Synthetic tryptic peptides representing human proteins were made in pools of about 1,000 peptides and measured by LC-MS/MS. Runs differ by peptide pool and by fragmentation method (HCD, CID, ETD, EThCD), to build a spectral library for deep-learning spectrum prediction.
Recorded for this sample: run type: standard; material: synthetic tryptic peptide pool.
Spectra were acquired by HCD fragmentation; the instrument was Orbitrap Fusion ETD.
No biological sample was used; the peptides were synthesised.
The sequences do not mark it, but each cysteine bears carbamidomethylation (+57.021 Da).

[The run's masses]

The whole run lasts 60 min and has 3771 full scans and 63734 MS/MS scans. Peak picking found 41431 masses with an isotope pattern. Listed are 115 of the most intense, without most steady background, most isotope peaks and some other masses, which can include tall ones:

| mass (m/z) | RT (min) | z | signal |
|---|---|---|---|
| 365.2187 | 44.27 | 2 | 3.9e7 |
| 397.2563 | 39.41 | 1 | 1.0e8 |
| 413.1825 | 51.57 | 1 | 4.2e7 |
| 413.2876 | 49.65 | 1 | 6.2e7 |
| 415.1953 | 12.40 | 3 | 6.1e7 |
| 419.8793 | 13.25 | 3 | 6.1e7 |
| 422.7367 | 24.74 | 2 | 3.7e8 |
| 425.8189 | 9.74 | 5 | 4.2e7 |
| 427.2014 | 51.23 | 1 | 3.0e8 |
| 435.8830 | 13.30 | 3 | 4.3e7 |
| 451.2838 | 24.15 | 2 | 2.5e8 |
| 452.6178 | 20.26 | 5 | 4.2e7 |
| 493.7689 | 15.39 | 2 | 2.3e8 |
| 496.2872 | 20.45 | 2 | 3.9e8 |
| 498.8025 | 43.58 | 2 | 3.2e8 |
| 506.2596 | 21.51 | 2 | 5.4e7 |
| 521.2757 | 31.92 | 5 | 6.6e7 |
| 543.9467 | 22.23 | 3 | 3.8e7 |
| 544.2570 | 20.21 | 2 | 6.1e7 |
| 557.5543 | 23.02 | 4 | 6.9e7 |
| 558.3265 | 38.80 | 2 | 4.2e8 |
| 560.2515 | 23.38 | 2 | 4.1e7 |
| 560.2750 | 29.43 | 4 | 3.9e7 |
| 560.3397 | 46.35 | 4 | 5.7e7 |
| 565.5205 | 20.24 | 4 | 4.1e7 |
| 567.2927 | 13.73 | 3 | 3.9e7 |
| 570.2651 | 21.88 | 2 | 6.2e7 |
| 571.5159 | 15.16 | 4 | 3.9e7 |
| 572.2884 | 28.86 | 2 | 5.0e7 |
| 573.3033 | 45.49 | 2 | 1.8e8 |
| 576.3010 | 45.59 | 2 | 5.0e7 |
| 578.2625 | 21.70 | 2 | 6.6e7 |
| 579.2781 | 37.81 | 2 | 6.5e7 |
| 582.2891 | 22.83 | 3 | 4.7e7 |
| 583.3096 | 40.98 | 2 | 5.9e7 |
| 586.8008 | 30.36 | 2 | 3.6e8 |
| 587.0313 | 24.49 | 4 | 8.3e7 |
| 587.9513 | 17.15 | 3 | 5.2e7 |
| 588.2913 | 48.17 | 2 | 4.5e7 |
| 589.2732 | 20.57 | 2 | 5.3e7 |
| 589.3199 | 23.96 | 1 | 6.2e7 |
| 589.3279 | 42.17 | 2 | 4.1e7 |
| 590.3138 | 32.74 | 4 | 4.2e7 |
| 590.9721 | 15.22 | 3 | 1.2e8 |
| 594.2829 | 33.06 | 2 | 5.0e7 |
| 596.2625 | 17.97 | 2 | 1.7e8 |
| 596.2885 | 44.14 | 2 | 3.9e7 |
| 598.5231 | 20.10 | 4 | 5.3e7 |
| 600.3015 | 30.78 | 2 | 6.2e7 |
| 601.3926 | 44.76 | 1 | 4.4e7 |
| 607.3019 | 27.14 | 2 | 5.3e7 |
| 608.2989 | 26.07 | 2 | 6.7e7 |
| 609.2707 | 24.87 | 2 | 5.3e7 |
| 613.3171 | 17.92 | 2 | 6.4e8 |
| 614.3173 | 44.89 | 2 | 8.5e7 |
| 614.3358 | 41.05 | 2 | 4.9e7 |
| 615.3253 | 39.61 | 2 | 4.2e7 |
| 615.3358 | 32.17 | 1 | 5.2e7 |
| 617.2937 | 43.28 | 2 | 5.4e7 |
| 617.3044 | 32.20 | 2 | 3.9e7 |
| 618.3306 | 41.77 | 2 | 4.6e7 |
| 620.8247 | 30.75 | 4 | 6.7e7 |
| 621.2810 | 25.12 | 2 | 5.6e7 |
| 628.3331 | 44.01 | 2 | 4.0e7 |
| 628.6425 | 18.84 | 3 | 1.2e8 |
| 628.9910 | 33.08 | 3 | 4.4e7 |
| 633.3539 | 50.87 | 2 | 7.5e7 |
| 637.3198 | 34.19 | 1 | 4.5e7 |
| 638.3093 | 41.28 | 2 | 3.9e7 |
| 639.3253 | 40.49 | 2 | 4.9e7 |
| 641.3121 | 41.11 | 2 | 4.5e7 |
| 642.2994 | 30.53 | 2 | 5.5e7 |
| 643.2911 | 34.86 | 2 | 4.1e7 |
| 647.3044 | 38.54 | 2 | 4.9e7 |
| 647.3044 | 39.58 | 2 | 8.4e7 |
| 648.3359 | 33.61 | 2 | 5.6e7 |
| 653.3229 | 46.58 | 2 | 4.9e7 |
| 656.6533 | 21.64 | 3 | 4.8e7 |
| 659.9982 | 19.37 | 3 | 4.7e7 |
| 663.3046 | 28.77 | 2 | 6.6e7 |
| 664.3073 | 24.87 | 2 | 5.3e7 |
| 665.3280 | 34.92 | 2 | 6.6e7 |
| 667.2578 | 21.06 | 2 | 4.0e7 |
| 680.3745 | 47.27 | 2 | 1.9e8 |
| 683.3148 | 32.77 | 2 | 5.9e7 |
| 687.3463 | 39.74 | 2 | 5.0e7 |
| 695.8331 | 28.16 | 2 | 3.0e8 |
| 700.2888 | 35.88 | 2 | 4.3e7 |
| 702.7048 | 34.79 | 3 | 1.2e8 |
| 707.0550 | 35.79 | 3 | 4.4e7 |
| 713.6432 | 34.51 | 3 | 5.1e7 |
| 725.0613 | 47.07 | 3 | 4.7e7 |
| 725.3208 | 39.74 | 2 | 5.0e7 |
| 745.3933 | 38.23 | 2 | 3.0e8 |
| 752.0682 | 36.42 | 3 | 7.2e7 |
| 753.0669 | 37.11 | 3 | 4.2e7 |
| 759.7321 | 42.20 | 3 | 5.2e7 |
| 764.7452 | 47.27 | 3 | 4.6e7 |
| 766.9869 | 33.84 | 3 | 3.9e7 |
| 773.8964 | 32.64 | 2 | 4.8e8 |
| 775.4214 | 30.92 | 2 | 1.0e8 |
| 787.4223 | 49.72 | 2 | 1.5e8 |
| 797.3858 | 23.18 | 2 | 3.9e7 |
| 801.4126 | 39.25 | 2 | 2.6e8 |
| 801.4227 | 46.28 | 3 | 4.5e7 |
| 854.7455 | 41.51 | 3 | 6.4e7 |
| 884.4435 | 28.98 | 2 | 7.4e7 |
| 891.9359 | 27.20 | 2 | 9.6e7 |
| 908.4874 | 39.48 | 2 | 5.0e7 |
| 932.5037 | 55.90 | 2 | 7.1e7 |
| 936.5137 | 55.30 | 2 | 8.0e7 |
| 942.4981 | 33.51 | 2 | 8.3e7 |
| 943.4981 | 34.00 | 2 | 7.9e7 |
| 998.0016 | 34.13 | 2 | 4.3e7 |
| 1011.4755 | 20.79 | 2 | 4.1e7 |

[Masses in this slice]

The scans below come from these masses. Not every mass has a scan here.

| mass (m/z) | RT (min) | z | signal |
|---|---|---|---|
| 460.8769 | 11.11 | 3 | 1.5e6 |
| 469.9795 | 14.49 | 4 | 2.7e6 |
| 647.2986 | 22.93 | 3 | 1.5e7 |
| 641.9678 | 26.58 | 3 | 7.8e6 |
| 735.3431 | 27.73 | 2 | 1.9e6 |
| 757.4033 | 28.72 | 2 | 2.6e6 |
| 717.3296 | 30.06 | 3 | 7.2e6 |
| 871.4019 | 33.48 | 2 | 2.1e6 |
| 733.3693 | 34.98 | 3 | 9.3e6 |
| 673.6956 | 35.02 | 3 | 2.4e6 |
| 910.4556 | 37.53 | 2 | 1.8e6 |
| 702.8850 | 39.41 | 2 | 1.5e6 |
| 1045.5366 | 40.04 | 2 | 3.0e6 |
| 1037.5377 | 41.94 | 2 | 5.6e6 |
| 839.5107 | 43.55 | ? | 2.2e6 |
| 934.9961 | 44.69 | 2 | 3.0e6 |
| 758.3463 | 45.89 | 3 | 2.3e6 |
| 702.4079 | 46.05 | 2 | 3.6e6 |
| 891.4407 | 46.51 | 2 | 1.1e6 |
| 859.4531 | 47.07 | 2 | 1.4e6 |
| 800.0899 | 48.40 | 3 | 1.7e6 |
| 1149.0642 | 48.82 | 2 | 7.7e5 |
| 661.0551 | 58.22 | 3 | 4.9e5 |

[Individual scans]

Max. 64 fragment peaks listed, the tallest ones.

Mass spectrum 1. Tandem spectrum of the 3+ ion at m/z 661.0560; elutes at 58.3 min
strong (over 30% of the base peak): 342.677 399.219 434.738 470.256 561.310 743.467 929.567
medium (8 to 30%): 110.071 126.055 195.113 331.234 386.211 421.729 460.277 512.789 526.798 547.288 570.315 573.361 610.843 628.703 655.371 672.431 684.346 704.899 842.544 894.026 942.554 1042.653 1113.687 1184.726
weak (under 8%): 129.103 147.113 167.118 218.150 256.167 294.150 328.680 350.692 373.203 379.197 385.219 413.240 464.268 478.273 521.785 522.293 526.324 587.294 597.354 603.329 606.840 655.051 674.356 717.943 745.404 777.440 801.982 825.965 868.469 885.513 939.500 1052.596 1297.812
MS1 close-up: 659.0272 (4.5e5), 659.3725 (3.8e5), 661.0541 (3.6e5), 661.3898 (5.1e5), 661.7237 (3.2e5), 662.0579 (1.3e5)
Best hit: PPPSPAHLAALSVAVIELAK
Confidence: near certain
Fragment ions:
110.071,H immonium
129.103,y1-H2O
147.113,y1
167.118,a2
195.113,b2
218.150,y2
256.167,int(LAA)
331.234,y3
342.677,b7++
379.197,b4
399.219,b8++
413.240,int(AVIE)
434.738,b9++
460.277,y4
470.256,b10++
526.798,b11++
547.288,b6
561.310,b12-H2O++
570.315,b12++
573.361,y5
587.294,int(PPSPAH)
603.329,int(PSPAHL)
610.843,b13-H2O++
628.703,y19+++
655.051,prec-H2O+++
655.371,b14++
672.431,y6
684.346,b7
704.899,b15++
717.943,y14++
743.467,y7
801.982,y16++
825.965,b17++
868.469,b9
885.513,y18-NH3++
894.026,y18++
929.567,y9
939.500,b10
942.554,y19++
1042.653,y10
1052.596,b11
1113.687,y11
1184.726,y12
1297.812,y13

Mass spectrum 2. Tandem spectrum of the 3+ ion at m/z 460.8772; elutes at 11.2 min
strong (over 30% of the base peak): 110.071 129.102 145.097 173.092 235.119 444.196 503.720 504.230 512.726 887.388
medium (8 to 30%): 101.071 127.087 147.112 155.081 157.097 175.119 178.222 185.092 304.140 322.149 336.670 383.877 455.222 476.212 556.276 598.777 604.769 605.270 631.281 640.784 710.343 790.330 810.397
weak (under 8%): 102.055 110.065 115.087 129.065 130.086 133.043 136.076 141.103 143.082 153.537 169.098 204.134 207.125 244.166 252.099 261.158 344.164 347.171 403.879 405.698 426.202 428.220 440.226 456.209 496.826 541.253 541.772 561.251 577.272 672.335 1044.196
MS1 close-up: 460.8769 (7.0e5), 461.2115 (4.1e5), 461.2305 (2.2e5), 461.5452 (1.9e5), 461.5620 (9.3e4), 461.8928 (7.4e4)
Best hit: TASPHPGGAEEGDR
Confidence: near certain
Fragment ions:
101.071,int(GA-CO)
102.055,E immonium
110.071,H immonium
129.065,int(GA)
145.097,a2
155.081,b2-H2O
157.097,int(SP-CO)
173.092,b2
175.119,y1
185.092,int(SP)
207.125,int(PH-CO)
235.119,int(PH)
304.140,int(SPH-H2O)
322.149,int(SPH)
344.164,b8-H2O++
347.171,y3
444.196,y9++
476.212,y4
503.720,y10-H2O++
504.230,y10-H2O++ isotope
512.726,y10++
561.251,y11++
604.769,y12++
631.281,y13-H2O++
790.330,y8
887.388,y9

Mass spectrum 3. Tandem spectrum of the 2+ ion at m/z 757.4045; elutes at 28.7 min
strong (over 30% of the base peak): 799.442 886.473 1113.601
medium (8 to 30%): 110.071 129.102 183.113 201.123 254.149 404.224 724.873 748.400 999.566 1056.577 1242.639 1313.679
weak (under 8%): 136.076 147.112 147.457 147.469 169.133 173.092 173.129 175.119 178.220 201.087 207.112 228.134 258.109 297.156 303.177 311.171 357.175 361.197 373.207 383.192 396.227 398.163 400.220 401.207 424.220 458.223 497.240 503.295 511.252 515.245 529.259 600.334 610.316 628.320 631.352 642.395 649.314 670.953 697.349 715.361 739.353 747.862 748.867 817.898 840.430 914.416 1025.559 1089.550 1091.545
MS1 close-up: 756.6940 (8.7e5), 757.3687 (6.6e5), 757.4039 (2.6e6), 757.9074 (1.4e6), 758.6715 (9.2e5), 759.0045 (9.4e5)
Best hit: VTAEGGLSPAQVTGAR
Confidence: near certain
Fragment ions:
173.092,int(TA)
173.129,a2
175.119,y1
183.113,b2-H2O
201.087,int(AE)
201.123,b2
228.134,int(QV)
254.149,b3-H2O
258.109,int(AEG)
297.156,int(PAQ)
303.177,y3
357.175,int(EGGL)
373.207,a4
383.192,b4-H2O
396.227,int(PAQV)
400.220,y8++
401.207,b4
404.224,y4
458.223,b5
497.240,b6-H2O
503.295,y5
515.245,b6
610.316,b7-H2O
631.352,y6
697.349,b8-H2O
715.361,b8
748.400,prec-H2O++
799.442,y8
886.473,y9
999.566,y10
1056.577,y11
1113.601,y12
1242.639,y13
1313.679,y14

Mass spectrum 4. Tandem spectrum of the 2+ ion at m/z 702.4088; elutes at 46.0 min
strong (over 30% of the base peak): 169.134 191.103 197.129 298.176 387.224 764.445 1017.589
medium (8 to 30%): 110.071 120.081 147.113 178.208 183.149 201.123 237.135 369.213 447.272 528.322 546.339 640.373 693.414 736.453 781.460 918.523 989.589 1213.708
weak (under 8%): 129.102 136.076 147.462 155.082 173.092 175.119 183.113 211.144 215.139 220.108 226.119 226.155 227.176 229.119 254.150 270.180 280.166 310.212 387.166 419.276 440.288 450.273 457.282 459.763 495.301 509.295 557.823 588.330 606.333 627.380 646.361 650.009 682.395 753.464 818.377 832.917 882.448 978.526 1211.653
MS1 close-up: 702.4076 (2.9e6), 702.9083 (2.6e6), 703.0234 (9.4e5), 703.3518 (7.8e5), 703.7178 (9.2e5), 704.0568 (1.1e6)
Best hit: VHPLVFAPGVPVTA
Confidence: near certain
Fragment ions:
110.071,H immonium
120.081,F immonium
155.082,int(PG)
169.134,int(VP-CO)
173.092,y2-H2O
183.113,int(VT-H2O)
183.149,int(PL-CO)
191.103,y2
197.129,int(VP)
201.123,int(VT)
211.144,int(PL)
226.119,int(APG)
237.135,b2
254.150,int(PGV)
280.166,int(PVT-H2O)
298.176,int(PVT)
310.212,int(PLV)
369.213,y4-H2O
387.224,y4
419.276,a4
447.272,b4
450.273,int(PGVPV)
457.282,int(PLVF)
459.763,b9++
509.295,b10++
528.322,int(PLVFA)
546.339,b5
557.823,b11++
640.373,y7
693.414,b6
736.453,a7
764.445,b7
918.523,b9
989.589,a10
1017.589,b10
1213.708,b12

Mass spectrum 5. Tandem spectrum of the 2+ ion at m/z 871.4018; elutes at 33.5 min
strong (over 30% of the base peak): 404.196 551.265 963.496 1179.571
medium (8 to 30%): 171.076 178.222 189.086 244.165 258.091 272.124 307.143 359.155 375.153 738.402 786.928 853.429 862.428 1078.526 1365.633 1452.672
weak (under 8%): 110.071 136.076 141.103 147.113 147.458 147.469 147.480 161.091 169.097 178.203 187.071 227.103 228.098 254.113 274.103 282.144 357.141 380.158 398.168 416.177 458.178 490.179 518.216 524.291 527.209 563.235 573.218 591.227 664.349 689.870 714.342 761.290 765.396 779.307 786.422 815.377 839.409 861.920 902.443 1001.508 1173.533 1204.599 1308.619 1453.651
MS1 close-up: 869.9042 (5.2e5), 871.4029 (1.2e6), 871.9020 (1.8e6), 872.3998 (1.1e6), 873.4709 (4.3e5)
Best hit: STTSGETDPTTIFPCK
Confidence: near certain
Fragment ions:
147.113,y1
161.091,a2
171.076,b2-H2O
187.071,int(GE)
189.086,b2
258.091,int(PC)
272.124,b3-H2O
274.103,int(SGE)
307.143,y2
359.155,b4-H2O
375.153,int(TSGE)
404.196,y3
416.177,b5-H2O
551.265,y4
563.235,b6
664.349,y5
761.290,b8-H2O
765.396,y6
779.307,b8
963.496,y8
1078.526,y9
1173.533,b12-H2O
1179.571,y10
1308.619,y11
1365.633,y12
1452.672,y13

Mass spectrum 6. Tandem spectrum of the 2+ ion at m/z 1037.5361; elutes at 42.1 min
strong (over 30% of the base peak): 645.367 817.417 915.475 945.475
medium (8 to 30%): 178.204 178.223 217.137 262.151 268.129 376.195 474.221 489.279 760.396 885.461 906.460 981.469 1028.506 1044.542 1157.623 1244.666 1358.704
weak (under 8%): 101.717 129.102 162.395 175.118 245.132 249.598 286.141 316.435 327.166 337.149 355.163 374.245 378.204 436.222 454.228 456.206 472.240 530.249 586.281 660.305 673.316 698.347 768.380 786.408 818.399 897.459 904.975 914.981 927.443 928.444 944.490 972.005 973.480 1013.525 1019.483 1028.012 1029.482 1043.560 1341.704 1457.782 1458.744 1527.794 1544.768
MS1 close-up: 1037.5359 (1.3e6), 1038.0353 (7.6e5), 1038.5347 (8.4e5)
Best hit: MLPSTSVNSLVQGN[Deamidated]GVLNSR
Confidence: near certain
Fragment ions:
175.118,y1
217.137,a2
245.132,b2
262.151,y2
268.129,int(PST-H2O)
286.141,int(PST)
376.195,y3
472.240,int(PSTSV)
489.279,y4
586.281,int(PSTSVN)
645.367,y6
698.347,b7-H2O
760.396,y7
817.417,y8
906.460,y18-H2O++
915.475,y18++
928.444,y9-NH3
945.475,y9
972.005,y19++
1044.542,y10
1157.623,y11
1244.666,y12
1358.704,y13
1457.782,y14
1527.794,y15-NH3

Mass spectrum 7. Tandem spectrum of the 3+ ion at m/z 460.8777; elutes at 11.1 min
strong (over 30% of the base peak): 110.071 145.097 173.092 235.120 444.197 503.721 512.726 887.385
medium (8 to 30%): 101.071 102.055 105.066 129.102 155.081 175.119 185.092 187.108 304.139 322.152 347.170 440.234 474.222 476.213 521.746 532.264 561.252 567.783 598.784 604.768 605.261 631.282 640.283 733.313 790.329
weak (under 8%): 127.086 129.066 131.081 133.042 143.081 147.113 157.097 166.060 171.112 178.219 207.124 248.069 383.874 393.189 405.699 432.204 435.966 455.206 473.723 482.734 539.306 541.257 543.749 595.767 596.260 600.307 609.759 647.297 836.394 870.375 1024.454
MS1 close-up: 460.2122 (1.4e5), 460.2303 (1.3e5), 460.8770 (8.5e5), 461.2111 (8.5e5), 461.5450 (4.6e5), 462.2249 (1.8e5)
The same precursor as scan 2 and at about the same time. Recurring here: scan 2's y3, y4, y8, y9, y9++, y10++, y11++ and y12++.
Best hit: TASPHPGGAEEGDR
Confidence: near certain
Fragment ions:
101.071,int(GA-CO)
102.055,E immonium
110.071,H immonium
129.066,int(GA)
145.097,a2
155.081,b2-H2O
157.097,int(SP-CO)
173.092,b2
175.119,y1
185.092,int(SP)
207.124,int(PH-CO)
235.120,int(PH)
304.139,int(SPH-H2O)
322.152,int(SPH)
347.170,y3
393.189,int(ASPH)
444.197,y9++
455.206,prec-NH3+++
476.213,y4
503.721,y10-H2O++
512.726,y10++
561.252,y11++
595.767,y12-H2O++
596.260,y12-NH3++
604.768,y12++
605.261,y5
631.282,y13-H2O++
640.283,y13++
733.313,y7
790.329,y8
887.385,y9
1024.454,y10

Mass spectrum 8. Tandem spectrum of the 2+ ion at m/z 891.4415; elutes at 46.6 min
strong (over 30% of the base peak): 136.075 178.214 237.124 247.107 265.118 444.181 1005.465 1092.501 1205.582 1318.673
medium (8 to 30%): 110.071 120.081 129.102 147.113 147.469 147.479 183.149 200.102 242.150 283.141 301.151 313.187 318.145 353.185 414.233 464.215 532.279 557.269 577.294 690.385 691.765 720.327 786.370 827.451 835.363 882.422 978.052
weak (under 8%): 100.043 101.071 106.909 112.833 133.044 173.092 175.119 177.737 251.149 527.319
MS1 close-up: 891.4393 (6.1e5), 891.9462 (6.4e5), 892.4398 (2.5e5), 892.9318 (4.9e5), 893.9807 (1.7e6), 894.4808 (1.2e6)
Best hit: YTAQLLSGLDYLHSNS
Confidence: near certain
Fragment ions:
101.071,Q immonium
110.071,H immonium
136.075,Y immonium
173.092,int(TA)
200.102,int(AQ)
237.124,a2
242.150,int(QL)
247.107,b2-H2O
251.149,int(LH)
265.118,b2
283.141,int(TAQ-H2O)
301.151,int(TAQ)
313.187,int(AQL)
318.145,b3-H2O
414.233,int(TAQL)
444.181,y4
464.215,b4
557.269,y5
577.294,b5
690.385,b6
720.327,y6
835.363,y7
882.422,prec-H2O++
1005.465,y9
1092.501,y10
1205.582,y11
1318.673,y12

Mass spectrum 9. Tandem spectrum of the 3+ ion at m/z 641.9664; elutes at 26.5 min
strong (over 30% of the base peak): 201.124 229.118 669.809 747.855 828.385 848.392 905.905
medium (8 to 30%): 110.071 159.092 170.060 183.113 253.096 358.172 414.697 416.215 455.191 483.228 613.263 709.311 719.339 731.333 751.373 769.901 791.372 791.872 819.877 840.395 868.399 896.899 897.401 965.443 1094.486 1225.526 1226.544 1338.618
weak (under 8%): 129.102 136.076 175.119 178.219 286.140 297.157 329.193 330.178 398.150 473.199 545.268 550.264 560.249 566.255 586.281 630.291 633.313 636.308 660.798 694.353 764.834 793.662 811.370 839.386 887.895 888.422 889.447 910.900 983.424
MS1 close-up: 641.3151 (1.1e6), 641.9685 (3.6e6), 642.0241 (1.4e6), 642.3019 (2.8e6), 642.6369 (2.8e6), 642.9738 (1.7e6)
Best hit: LDGGSGVIMEHPGEESPGR
Confidence: near certain
Fragment ions:
110.071,H immonium
175.119,y1
201.124,a2
229.118,b2
286.140,b3
329.193,y3
398.150,int(MEH)
414.697,y8++
483.228,y9++
545.268,y5
586.281,b7
613.263,y11++
660.798,y12-H2O++
669.809,y12++
719.339,y13++
731.333,y7
747.855,y14++
791.372,y15++
791.872,y15++ isotope
819.877,y16++
828.385,y8
839.386,y17-H2O++
848.392,y17++
896.899,y18-H2O++
897.401,y18-H2O++ isotope
905.905,y18++
965.443,y9
1094.486,y10
1225.526,y11
1226.544,y11 isotope
1338.618,y12

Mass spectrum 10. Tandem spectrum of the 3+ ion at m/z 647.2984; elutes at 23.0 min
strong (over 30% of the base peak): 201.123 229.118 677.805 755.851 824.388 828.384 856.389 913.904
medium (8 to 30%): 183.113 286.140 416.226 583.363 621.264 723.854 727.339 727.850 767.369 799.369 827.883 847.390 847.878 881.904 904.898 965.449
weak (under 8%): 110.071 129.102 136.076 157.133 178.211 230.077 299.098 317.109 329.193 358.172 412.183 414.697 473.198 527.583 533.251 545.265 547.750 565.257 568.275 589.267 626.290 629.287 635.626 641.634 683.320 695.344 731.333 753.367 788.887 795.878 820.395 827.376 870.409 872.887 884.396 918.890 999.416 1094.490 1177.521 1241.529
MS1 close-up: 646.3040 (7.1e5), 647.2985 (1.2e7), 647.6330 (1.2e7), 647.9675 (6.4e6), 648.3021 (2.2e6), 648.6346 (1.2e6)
Relative to scan 9, this peptide measures about 16.00 Da heavier. Recurring here: that scan's b3, y3, y5, y7, y8, y8++, y9 and y10. Moved by the same mass, divided by the ion's charge: scan 9's y11 to 1241.529, y11++ to 621.264, y12++ to 677.805, y13++ to 727.339, y14++ to 755.851.
Best hit: LDGGSGVIM[Oxidation]EHPGEESPGR
Confidence: near certain
Fragment ions:
110.071,H immonium
201.123,a2
229.118,b2
230.077,int(DGG)
286.140,b3
317.109,int(DGGS)
329.193,y3
412.183,b5-H2O
414.697,y8++
416.226,y4
545.265,y5
547.750,y10++
568.275,b7-H2O
589.267,y11-CH4SO++
621.264,y11++
677.805,y12++
695.344,y13-CH4SO++
723.854,y14-CH4SO++
727.339,y13++
727.850,y13++ isotope
731.333,y7
755.851,y14++
767.369,y15-CH4SO++
795.878,y16-CH4SO++
799.369,y15++
824.388,y17-CH4SO++
827.883,y16++
828.384,y8
847.390,y17-H2O++
847.878,y17-NH3++
856.389,y17++
881.904,y18-CH4SO++
904.898,y18-H2O++
913.904,y18++
965.449,y9
1094.490,y10
1177.521,y11-CH4SO
1241.529,y11

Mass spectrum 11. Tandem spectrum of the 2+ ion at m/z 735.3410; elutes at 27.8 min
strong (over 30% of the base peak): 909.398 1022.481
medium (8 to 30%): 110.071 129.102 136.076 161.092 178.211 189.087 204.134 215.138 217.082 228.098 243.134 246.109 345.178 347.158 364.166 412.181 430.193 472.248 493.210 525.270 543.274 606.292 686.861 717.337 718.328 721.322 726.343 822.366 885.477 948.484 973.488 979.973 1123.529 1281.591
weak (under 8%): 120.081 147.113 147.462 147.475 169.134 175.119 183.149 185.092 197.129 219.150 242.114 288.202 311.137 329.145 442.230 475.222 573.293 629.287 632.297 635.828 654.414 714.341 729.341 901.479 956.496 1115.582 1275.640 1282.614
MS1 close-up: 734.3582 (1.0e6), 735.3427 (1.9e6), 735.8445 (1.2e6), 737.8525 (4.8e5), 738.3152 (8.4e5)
Best hit: TSGTTLSTDLECGK
Confidence: near certain
Fragment ions:
129.102,y1-H2O
147.113,y1
161.092,a2
189.087,b2
197.129,int(TL-H2O)
204.134,y2
215.138,int(TL)
217.082,int(TD)
228.098,b3-H2O
243.134,int(LE)
246.109,b3
329.145,b4-H2O
347.158,b4
364.166,y3
430.193,b5-H2O
493.210,y4
543.274,b6-H2O
606.292,y5
632.297,y12-H2O++
721.322,y6
726.343,prec-H2O++
822.366,y7
909.398,y8
1022.481,y9
1123.529,y10
1281.591,y12
1282.614,y12 isotope

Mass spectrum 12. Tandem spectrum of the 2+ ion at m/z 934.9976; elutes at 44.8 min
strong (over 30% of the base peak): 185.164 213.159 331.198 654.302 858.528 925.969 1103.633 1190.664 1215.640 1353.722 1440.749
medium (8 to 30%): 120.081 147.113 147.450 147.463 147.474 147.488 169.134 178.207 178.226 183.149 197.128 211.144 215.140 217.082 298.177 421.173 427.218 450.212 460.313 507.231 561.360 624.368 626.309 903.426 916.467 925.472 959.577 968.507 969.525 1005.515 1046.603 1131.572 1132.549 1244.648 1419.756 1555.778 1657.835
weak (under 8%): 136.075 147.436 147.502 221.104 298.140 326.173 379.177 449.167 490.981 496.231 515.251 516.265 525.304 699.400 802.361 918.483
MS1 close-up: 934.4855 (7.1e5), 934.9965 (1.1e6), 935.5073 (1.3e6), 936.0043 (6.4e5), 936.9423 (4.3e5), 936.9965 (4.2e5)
Best hit: VITDSYSGSTPSITSLIK
Confidence: near certain
Fragment ions:
136.075,Y immonium
147.113,y1
185.164,a2
197.128,int(IT-H2O)
213.159,b2
215.140,int(IT)
217.082,int(TD)
298.177,int(PSI)
460.313,y4
516.265,b5
561.360,y5
858.528,y8
959.577,y9
1046.603,y10
1103.633,y11
1190.664,y12
1353.722,y13
1440.749,y14
1555.778,y15

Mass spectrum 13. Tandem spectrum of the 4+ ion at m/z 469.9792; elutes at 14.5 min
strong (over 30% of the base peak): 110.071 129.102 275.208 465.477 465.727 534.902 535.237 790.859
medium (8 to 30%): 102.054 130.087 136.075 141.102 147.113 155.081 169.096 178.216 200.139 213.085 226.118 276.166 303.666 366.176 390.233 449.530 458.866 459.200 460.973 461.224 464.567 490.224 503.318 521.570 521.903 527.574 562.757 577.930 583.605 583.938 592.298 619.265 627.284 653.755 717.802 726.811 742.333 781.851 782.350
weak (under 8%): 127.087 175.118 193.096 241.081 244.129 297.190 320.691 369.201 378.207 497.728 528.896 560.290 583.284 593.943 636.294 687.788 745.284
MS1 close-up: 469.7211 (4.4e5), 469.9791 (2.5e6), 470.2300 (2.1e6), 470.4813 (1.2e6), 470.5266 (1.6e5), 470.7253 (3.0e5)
Best hit: AKPPPDEEEEDHIDKK
Confidence: near certain
Fragment ions:
102.054,E immonium
110.071,H immonium
129.102,y1-H2O
130.087,y1-NH3
147.113,y1
200.139,b2
213.085,int(PD)
244.129,int(DK)
275.208,y2
297.190,b3
303.666,b6++
320.691,y5++
366.176,int(DHI)
369.201,y6-H2O++
378.207,y6++
390.233,y3
458.866,b12+++
459.200,b12+++ isotope
465.477,prec-H2O++++
465.727,prec-NH3++++
503.318,y4
527.574,y13+++
534.902,b14+++
535.237,b14+++ isotope
562.757,y9-H2O++
619.265,b11++
627.284,y10-H2O++
636.294,y10++
687.788,b12++
742.333,y12++
781.851,y13-H2O++
782.350,y13-NH3++
790.859,y13++

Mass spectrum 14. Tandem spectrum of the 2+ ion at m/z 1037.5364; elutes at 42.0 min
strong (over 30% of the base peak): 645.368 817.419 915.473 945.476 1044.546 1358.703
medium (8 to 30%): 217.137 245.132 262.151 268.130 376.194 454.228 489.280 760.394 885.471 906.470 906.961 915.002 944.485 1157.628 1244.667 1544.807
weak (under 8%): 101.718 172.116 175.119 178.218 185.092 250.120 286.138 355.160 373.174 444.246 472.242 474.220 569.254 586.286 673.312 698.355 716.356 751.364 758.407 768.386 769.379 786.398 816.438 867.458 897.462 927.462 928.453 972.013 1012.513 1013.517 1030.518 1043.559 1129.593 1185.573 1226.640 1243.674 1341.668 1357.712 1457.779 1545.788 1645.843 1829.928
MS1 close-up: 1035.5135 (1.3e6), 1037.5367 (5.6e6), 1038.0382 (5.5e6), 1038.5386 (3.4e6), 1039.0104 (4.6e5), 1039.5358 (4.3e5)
The same precursor as scan 6 and at about the same time. Recurring here: that scan's y9, y10, y11, y12, y13, y14, y18++ and y19++.
Best hit: MLPSTSVNSLVQGN[Deamidated]GVLNSR
Confidence: near certain
Fragment ions:
175.119,y1
185.092,int(PS)
217.137,a2
245.132,b2
262.151,y2
268.130,int(PST-H2O)
286.138,int(PST)
373.174,int(PSTS)
376.194,y3
472.242,int(PSTSV)
489.280,y4
586.286,int(PSTSVN)
645.368,y6
698.355,b7-H2O
760.394,y7
817.419,y8
906.470,y18-H2O++
906.961,y18-NH3++
915.473,y18++
927.462,y9-H2O
928.453,y9-NH3
945.476,y9
972.013,y19++
1012.513,b10-H2O
1030.518,b10
1044.546,y10
1129.593,b11
1157.628,y11
1226.640,y12-H2O
1244.667,y12
1341.668,y13-NH3
1358.703,y13
1457.779,y14
1544.807,y15
1545.788,y15 isotope
1645.843,y16
1829.928,y18

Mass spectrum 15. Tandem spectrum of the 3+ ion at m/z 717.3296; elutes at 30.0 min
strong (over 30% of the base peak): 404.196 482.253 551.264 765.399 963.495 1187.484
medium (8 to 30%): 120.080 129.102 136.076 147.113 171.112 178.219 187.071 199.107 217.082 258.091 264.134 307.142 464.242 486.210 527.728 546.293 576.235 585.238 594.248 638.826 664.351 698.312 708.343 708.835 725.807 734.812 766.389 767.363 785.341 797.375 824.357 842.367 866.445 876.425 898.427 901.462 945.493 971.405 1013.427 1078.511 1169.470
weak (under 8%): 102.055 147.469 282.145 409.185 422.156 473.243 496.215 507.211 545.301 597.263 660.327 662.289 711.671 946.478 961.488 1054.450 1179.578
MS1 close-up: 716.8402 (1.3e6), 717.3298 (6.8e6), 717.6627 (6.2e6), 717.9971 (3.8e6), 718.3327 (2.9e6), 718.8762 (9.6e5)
Compared with scan 5, this peptide measures about 408.18 Da heavier. Shared peaks include scan 5's y2, y3, y4, y5, y6, y8, y9 and y10. Moved by the same mass: scan 5's b2 to 597.263 (b6 here), b6 to 971.405 (b10 here), b8 to 1187.484 (b12 here).
Best hit: SPSHSTTSGETDPTTIFPCK
Confidence: near certain
Fragment ions:
102.055,E immonium
120.080,F immonium
129.102,y1-H2O
147.113,y1
171.112,int(PT-CO)
187.071,int(GE)
199.107,int(PT)
217.082,int(TD)
258.091,int(PC)
307.142,y2
404.196,y3
409.185,b4
473.243,y8-H2O++
482.253,y8++
486.210,b10++
496.215,b5
527.728,b11-H2O++
551.264,y4
585.238,b12-H2O++
594.248,b12++
597.263,b6
664.351,y5
698.312,b7
734.812,b15-H2O++
765.399,y6
766.389,y6 isotope
785.341,b8
824.357,b9-H2O
842.367,b9
866.445,y7
945.493,y8-H2O
946.478,y8-NH3
963.495,y8
971.405,b10
1054.450,b11-H2O
1078.511,y9
1169.470,b12-H2O
1179.578,y10
1187.484,b12

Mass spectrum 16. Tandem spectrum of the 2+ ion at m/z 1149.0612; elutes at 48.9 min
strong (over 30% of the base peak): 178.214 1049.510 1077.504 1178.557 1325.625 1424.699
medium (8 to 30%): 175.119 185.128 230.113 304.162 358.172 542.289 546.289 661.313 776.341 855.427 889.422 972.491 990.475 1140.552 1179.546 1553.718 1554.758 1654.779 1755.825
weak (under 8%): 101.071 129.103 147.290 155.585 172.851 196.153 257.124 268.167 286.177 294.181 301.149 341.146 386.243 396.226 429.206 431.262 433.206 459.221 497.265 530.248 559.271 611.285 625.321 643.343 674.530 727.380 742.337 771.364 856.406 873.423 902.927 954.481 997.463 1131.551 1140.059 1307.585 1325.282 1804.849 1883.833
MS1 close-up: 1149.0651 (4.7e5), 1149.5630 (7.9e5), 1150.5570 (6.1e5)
Best hit: ATIQQTTEVFTSTLDDLEER
Confidence: near certain
Fragment ions:
101.071,Q immonium
175.119,y1
230.113,int(QT)
257.124,int(QQ)
268.167,b3-H2O
286.177,b3
304.162,y2
358.172,int(QQT)
396.226,b4-H2O
433.206,y3
459.221,int(QQTT)
542.289,b5
546.289,y4
625.321,b6-H2O
643.343,b6
661.313,y5
776.341,y6
855.427,b8-H2O
856.406,b8-NH3
873.423,b8
889.422,y7
954.481,b9-H2O
972.491,b9
990.475,y8
997.463,y17-H2O++
1077.504,y9
1140.059,prec-H2O++
1140.552,prec-NH3++
1178.557,y10
1179.546,y10 isotope
1307.585,y11-H2O
1325.625,y11
1424.699,y12
1553.718,y13
1654.779,y14
1755.825,y15

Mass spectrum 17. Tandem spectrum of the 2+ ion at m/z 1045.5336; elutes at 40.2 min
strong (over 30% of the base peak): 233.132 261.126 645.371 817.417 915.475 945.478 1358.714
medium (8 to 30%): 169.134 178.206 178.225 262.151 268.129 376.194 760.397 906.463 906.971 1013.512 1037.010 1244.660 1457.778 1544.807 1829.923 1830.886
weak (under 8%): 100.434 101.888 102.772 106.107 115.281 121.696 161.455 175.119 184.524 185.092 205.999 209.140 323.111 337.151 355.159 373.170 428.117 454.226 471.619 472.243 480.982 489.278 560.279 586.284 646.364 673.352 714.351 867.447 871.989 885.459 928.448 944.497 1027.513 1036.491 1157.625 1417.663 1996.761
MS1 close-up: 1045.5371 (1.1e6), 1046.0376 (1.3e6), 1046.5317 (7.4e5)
Relative to scan 14, the neutral mass is about 15.99 Da heavier. Recurring here: that scan's y9, y11, y12, y13, y14, y15, y18 and y18++. Shifted by that mass: scan 14's b2 to 261.126.
Best hit: M[Oxidation]LPSTSVNSLVQGN[Deamidated]GVLNSR
Confidence: near certain
Fragment ions:
175.119,y1
185.092,int(PS)
233.132,a2
261.126,b2
262.151,y2
373.170,int(PSTS)
376.194,y3
472.243,int(PSTSV)
489.278,y4
586.284,int(PSTSVN)
645.371,y6
646.364,y6 isotope
714.351,b7-H2O
760.397,y7
817.417,y8
906.463,y18-H2O++
906.971,y18-NH3++
915.475,y18++
928.448,y9-NH3
945.478,y9
1027.513,y10-NH3
1037.010,prec-NH3++
1157.625,y11
1244.660,y12
1358.714,y13
1457.778,y14
1544.807,y15
1829.923,y18

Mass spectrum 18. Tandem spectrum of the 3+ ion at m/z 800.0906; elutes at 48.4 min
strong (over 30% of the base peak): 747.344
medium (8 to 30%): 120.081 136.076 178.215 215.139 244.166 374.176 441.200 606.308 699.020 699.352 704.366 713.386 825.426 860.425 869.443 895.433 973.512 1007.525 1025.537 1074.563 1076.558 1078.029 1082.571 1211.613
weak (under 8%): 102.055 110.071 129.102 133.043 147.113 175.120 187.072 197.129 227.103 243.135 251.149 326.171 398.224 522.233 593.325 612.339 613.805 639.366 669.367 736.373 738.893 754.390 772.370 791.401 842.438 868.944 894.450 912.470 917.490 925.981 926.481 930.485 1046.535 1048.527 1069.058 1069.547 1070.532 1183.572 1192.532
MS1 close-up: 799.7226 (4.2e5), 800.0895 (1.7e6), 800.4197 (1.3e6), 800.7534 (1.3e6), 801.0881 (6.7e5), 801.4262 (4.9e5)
Best hit: LHFLQDASIGELTLIPQCSQK
Confidence: near certain
Fragment ions:
102.055,E immonium
110.071,H immonium
120.081,F immonium
129.102,y1-H2O
133.043,C(cam) immonium
147.113,y1
187.072,int(DA)
197.129,int(LT-H2O)
215.139,int(LT)
243.135,int(EL)
251.149,b2
374.176,y6++
398.224,b3
522.233,y4
606.308,b11++
639.366,b5
704.366,b13-H2O++
713.386,b13++
736.373,b6-H2O
747.344,y6
754.390,b6
825.426,b7
842.438,y7-H2O
860.425,y7
894.450,b8-H2O
895.433,b8-NH3
912.470,b8
930.485,b17-NH3++
973.512,y8
1007.525,b9-H2O
1025.537,b9
1074.563,y9
1082.571,b10
1211.613,b11

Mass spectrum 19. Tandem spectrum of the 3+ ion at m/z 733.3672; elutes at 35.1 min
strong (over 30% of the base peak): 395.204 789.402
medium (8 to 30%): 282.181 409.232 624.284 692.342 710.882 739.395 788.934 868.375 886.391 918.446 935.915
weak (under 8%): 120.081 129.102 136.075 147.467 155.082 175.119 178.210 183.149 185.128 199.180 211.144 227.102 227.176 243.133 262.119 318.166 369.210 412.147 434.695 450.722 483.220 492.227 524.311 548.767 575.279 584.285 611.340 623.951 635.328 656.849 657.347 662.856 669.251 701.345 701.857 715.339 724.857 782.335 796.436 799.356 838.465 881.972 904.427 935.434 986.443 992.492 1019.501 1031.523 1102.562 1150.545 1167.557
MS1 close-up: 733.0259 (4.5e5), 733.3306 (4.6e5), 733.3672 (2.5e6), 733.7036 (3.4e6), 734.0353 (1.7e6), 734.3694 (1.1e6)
Best hit: QENGQELSPIALEPGPEPHR
Confidence: near certain
Fragment ions:
155.082,int(PG)
175.119,y1
183.149,int(PI-CO)
185.128,int(IA)
211.144,int(PI)
227.102,int(EP)
243.133,int(EL)
282.181,int(PIA)
318.166,y5++
369.210,int(SPIA)
395.204,y7++
409.232,y3
412.147,b4-NH3
450.722,y8-H2O++
524.311,int(PIALE)
635.328,y5
656.849,y12++
657.347,y12++ isotope
669.251,b6-NH3
692.342,y6
782.335,b7-NH3
789.402,y7
799.356,b7
868.375,b8-H2O
886.391,b8
918.446,y8
1031.523,y9
1102.562,y10
1150.545,b11-NH3
1167.557,b11

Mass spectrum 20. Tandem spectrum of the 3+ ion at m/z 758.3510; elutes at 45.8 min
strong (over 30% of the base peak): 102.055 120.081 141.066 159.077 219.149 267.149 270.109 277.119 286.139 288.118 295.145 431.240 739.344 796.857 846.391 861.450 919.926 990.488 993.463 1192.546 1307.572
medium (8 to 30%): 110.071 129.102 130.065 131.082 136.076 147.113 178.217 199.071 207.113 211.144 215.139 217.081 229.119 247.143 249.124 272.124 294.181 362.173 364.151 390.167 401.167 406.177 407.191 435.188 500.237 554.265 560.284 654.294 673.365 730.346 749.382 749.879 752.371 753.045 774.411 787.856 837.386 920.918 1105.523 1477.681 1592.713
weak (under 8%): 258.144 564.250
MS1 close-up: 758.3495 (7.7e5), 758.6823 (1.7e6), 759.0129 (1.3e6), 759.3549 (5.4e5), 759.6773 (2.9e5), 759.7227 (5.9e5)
Best hit: ASEFFVDGLDSDESTLEHFK
Confidence: near certain
Fragment ions:
102.055,E immonium
110.071,H immonium
120.081,F immonium
129.102,y1-H2O
131.082,a2
141.066,b2-H2O
147.113,y1
159.077,b2
199.071,int(SE-H2O)
215.139,int(TL)
217.081,int(SE)
219.149,int(FV-CO)
229.119,int(LD)
247.143,int(FV)
249.124,int(EF-CO)
267.149,int(FF-CO)
270.109,b3-H2O
272.124,int(VDG)
277.119,int(EF)
286.139,int(DGL)
288.118,b3
294.181,y2
295.145,int(FF)
362.173,int(FVD)
364.151,int(SEF)
401.167,int(DGLD)
407.191,a4
431.240,y3
435.188,b4
560.284,y4
564.250,b5-H2O
654.294,y11++
673.365,y5
730.346,y13-H2O++
739.344,y13++
774.411,y6
787.856,y14-H2O++
796.857,y14++
837.386,y15-H2O++
846.391,y15++
861.450,y7
919.926,y16++
990.488,y8
993.463,y17++
1105.523,y9
1192.546,y10
1307.572,y11
1477.681,y13
1592.713,y14

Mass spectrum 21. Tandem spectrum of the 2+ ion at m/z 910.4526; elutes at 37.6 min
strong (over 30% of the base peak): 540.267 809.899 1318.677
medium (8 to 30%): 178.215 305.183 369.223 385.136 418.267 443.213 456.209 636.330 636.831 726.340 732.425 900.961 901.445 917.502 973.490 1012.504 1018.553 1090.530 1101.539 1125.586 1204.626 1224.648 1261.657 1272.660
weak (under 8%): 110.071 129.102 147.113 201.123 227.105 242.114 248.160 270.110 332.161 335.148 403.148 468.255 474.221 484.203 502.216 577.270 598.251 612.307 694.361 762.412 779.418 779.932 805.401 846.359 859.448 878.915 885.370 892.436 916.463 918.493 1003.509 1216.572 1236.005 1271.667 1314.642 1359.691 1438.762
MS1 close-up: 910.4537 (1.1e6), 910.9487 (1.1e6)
Best hit: WTDVGGWTGQGGSILGTK
Confidence: near certain
Fragment ions:
129.102,y1-H2O
147.113,y1
248.160,y2
305.183,y3
418.267,y4
598.251,b6-H2O
732.425,y8
901.445,prec-H2O++
917.502,y10
918.493,y10 isotope
1018.553,y11
1204.626,y12
1261.657,y13
1318.677,y14

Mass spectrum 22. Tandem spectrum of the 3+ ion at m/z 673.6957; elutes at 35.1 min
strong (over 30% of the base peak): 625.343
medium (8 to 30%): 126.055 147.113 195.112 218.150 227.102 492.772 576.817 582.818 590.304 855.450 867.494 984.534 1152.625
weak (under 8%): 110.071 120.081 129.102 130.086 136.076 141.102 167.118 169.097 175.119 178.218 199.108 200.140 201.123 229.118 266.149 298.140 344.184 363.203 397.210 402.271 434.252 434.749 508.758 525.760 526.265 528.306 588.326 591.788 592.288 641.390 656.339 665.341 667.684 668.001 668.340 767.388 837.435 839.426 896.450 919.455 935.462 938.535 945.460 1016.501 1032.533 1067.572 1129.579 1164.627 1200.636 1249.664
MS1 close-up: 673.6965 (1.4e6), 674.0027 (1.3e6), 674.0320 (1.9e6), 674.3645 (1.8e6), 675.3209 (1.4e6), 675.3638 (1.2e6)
Best hit: HPQGLGPPAPEAPELGGPGLK
Confidence: near certain
Fragment ions:
110.071,H immonium
129.102,y1-H2O
130.086,y1-NH3
141.102,int(PA-CO)
147.113,y1
167.118,int(PP-CO)
169.097,int(PA)
195.112,int(PP)
199.108,int(PE-CO)
227.102,int(PE)
266.149,int(PPA)
298.140,int(APE)
344.184,b7++
363.203,int(PPAP)
397.210,int(PELG)
434.252,y9++
434.749,y9++ isotope
528.306,y6
582.818,y12++
590.304,b6
641.390,y7
667.684,prec-H2O+++
767.388,b8-NH3
837.435,b9-H2O
855.450,b9
867.494,y9
935.462,b10-NH3
938.535,y10
1067.572,y11
1164.627,y12

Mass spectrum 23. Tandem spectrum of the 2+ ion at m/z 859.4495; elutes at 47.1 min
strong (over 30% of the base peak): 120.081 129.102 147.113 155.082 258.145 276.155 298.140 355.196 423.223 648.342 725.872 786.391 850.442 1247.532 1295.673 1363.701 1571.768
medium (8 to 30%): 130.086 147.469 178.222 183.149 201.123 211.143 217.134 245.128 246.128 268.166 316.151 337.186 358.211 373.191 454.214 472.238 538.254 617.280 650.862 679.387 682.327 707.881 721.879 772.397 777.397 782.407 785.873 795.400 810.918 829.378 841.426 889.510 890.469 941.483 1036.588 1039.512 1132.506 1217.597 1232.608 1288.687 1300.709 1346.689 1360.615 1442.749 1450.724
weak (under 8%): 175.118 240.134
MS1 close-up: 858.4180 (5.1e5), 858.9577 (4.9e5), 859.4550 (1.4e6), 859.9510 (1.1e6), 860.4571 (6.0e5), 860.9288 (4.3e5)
Best hit: PGLSPARPLFGSDFEK
Confidence: near certain
Fragment ions:
120.081,F immonium
129.102,y1-H2O
130.086,y1-NH3
147.113,y1
155.082,b2
183.149,int(PL-CO)
201.123,int(LS)
211.143,int(PL)
258.145,y2-H2O
268.166,b3
276.155,y2
337.186,b4-H2O
355.196,b4
358.211,int(PLF)
423.223,y3
538.254,y4
648.342,b13++
679.387,b7
721.879,b14++
725.872,y13++
777.397,b15-H2O++
782.407,y14++
786.391,b15++
810.918,y15++
829.378,y7
850.442,prec-H2O++
889.510,b9
1036.588,b10
1039.512,y9
1295.673,b13
1346.689,y12-NH3
1363.701,y12
1442.749,b14
1450.724,y13
1571.768,b15

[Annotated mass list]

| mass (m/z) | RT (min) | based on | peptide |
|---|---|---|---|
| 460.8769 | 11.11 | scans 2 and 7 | TASPHPGGAEEGDR |
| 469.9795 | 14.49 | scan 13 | AKPPPDEEEEDHIDKK |
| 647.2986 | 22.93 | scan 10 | LDGGSGVIM[Oxidation]EHPGEESPGR |
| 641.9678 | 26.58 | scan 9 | LDGGSGVIMEHPGEESPGR |
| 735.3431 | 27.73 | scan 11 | TSGTTLSTDLECGK |
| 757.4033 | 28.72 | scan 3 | VTAEGGLSPAQVTGAR |
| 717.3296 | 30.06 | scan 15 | SPSHSTTSGETDPTTIFPCK |
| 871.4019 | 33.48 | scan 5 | STTSGETDPTTIFPCK |
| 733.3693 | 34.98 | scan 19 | QENGQELSPIALEPGPEPHR |
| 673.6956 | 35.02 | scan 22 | HPQGLGPPAPEAPELGGPGLK |
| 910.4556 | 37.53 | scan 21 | WTDVGGWTGQGGSILGTK |
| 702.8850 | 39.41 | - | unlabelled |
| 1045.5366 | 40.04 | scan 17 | M[Oxidation]LPSTSVNSLVQGN[Deamidated]GVLNSR |
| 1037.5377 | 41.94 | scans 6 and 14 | MLPSTSVNSLVQGN[Deamidated]GVLNSR |
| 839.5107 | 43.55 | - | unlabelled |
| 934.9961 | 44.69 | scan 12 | VITDSYSGSTPSITSLIK |
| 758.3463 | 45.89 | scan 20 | ASEFFVDGLDSDESTLEHFK |
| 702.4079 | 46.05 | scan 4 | VHPLVFAPGVPVTA |
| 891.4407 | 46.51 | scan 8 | YTAQLLSGLDYLHSNS |
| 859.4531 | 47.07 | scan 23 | PGLSPARPLFGSDFEK |
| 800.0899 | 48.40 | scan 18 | LHFLQDASIGELTLIPQCSQK |
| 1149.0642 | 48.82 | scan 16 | ATIQQTTEVFTSTLDDLEER |
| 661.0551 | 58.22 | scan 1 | PPPSPAHLAALSVAVIELAK |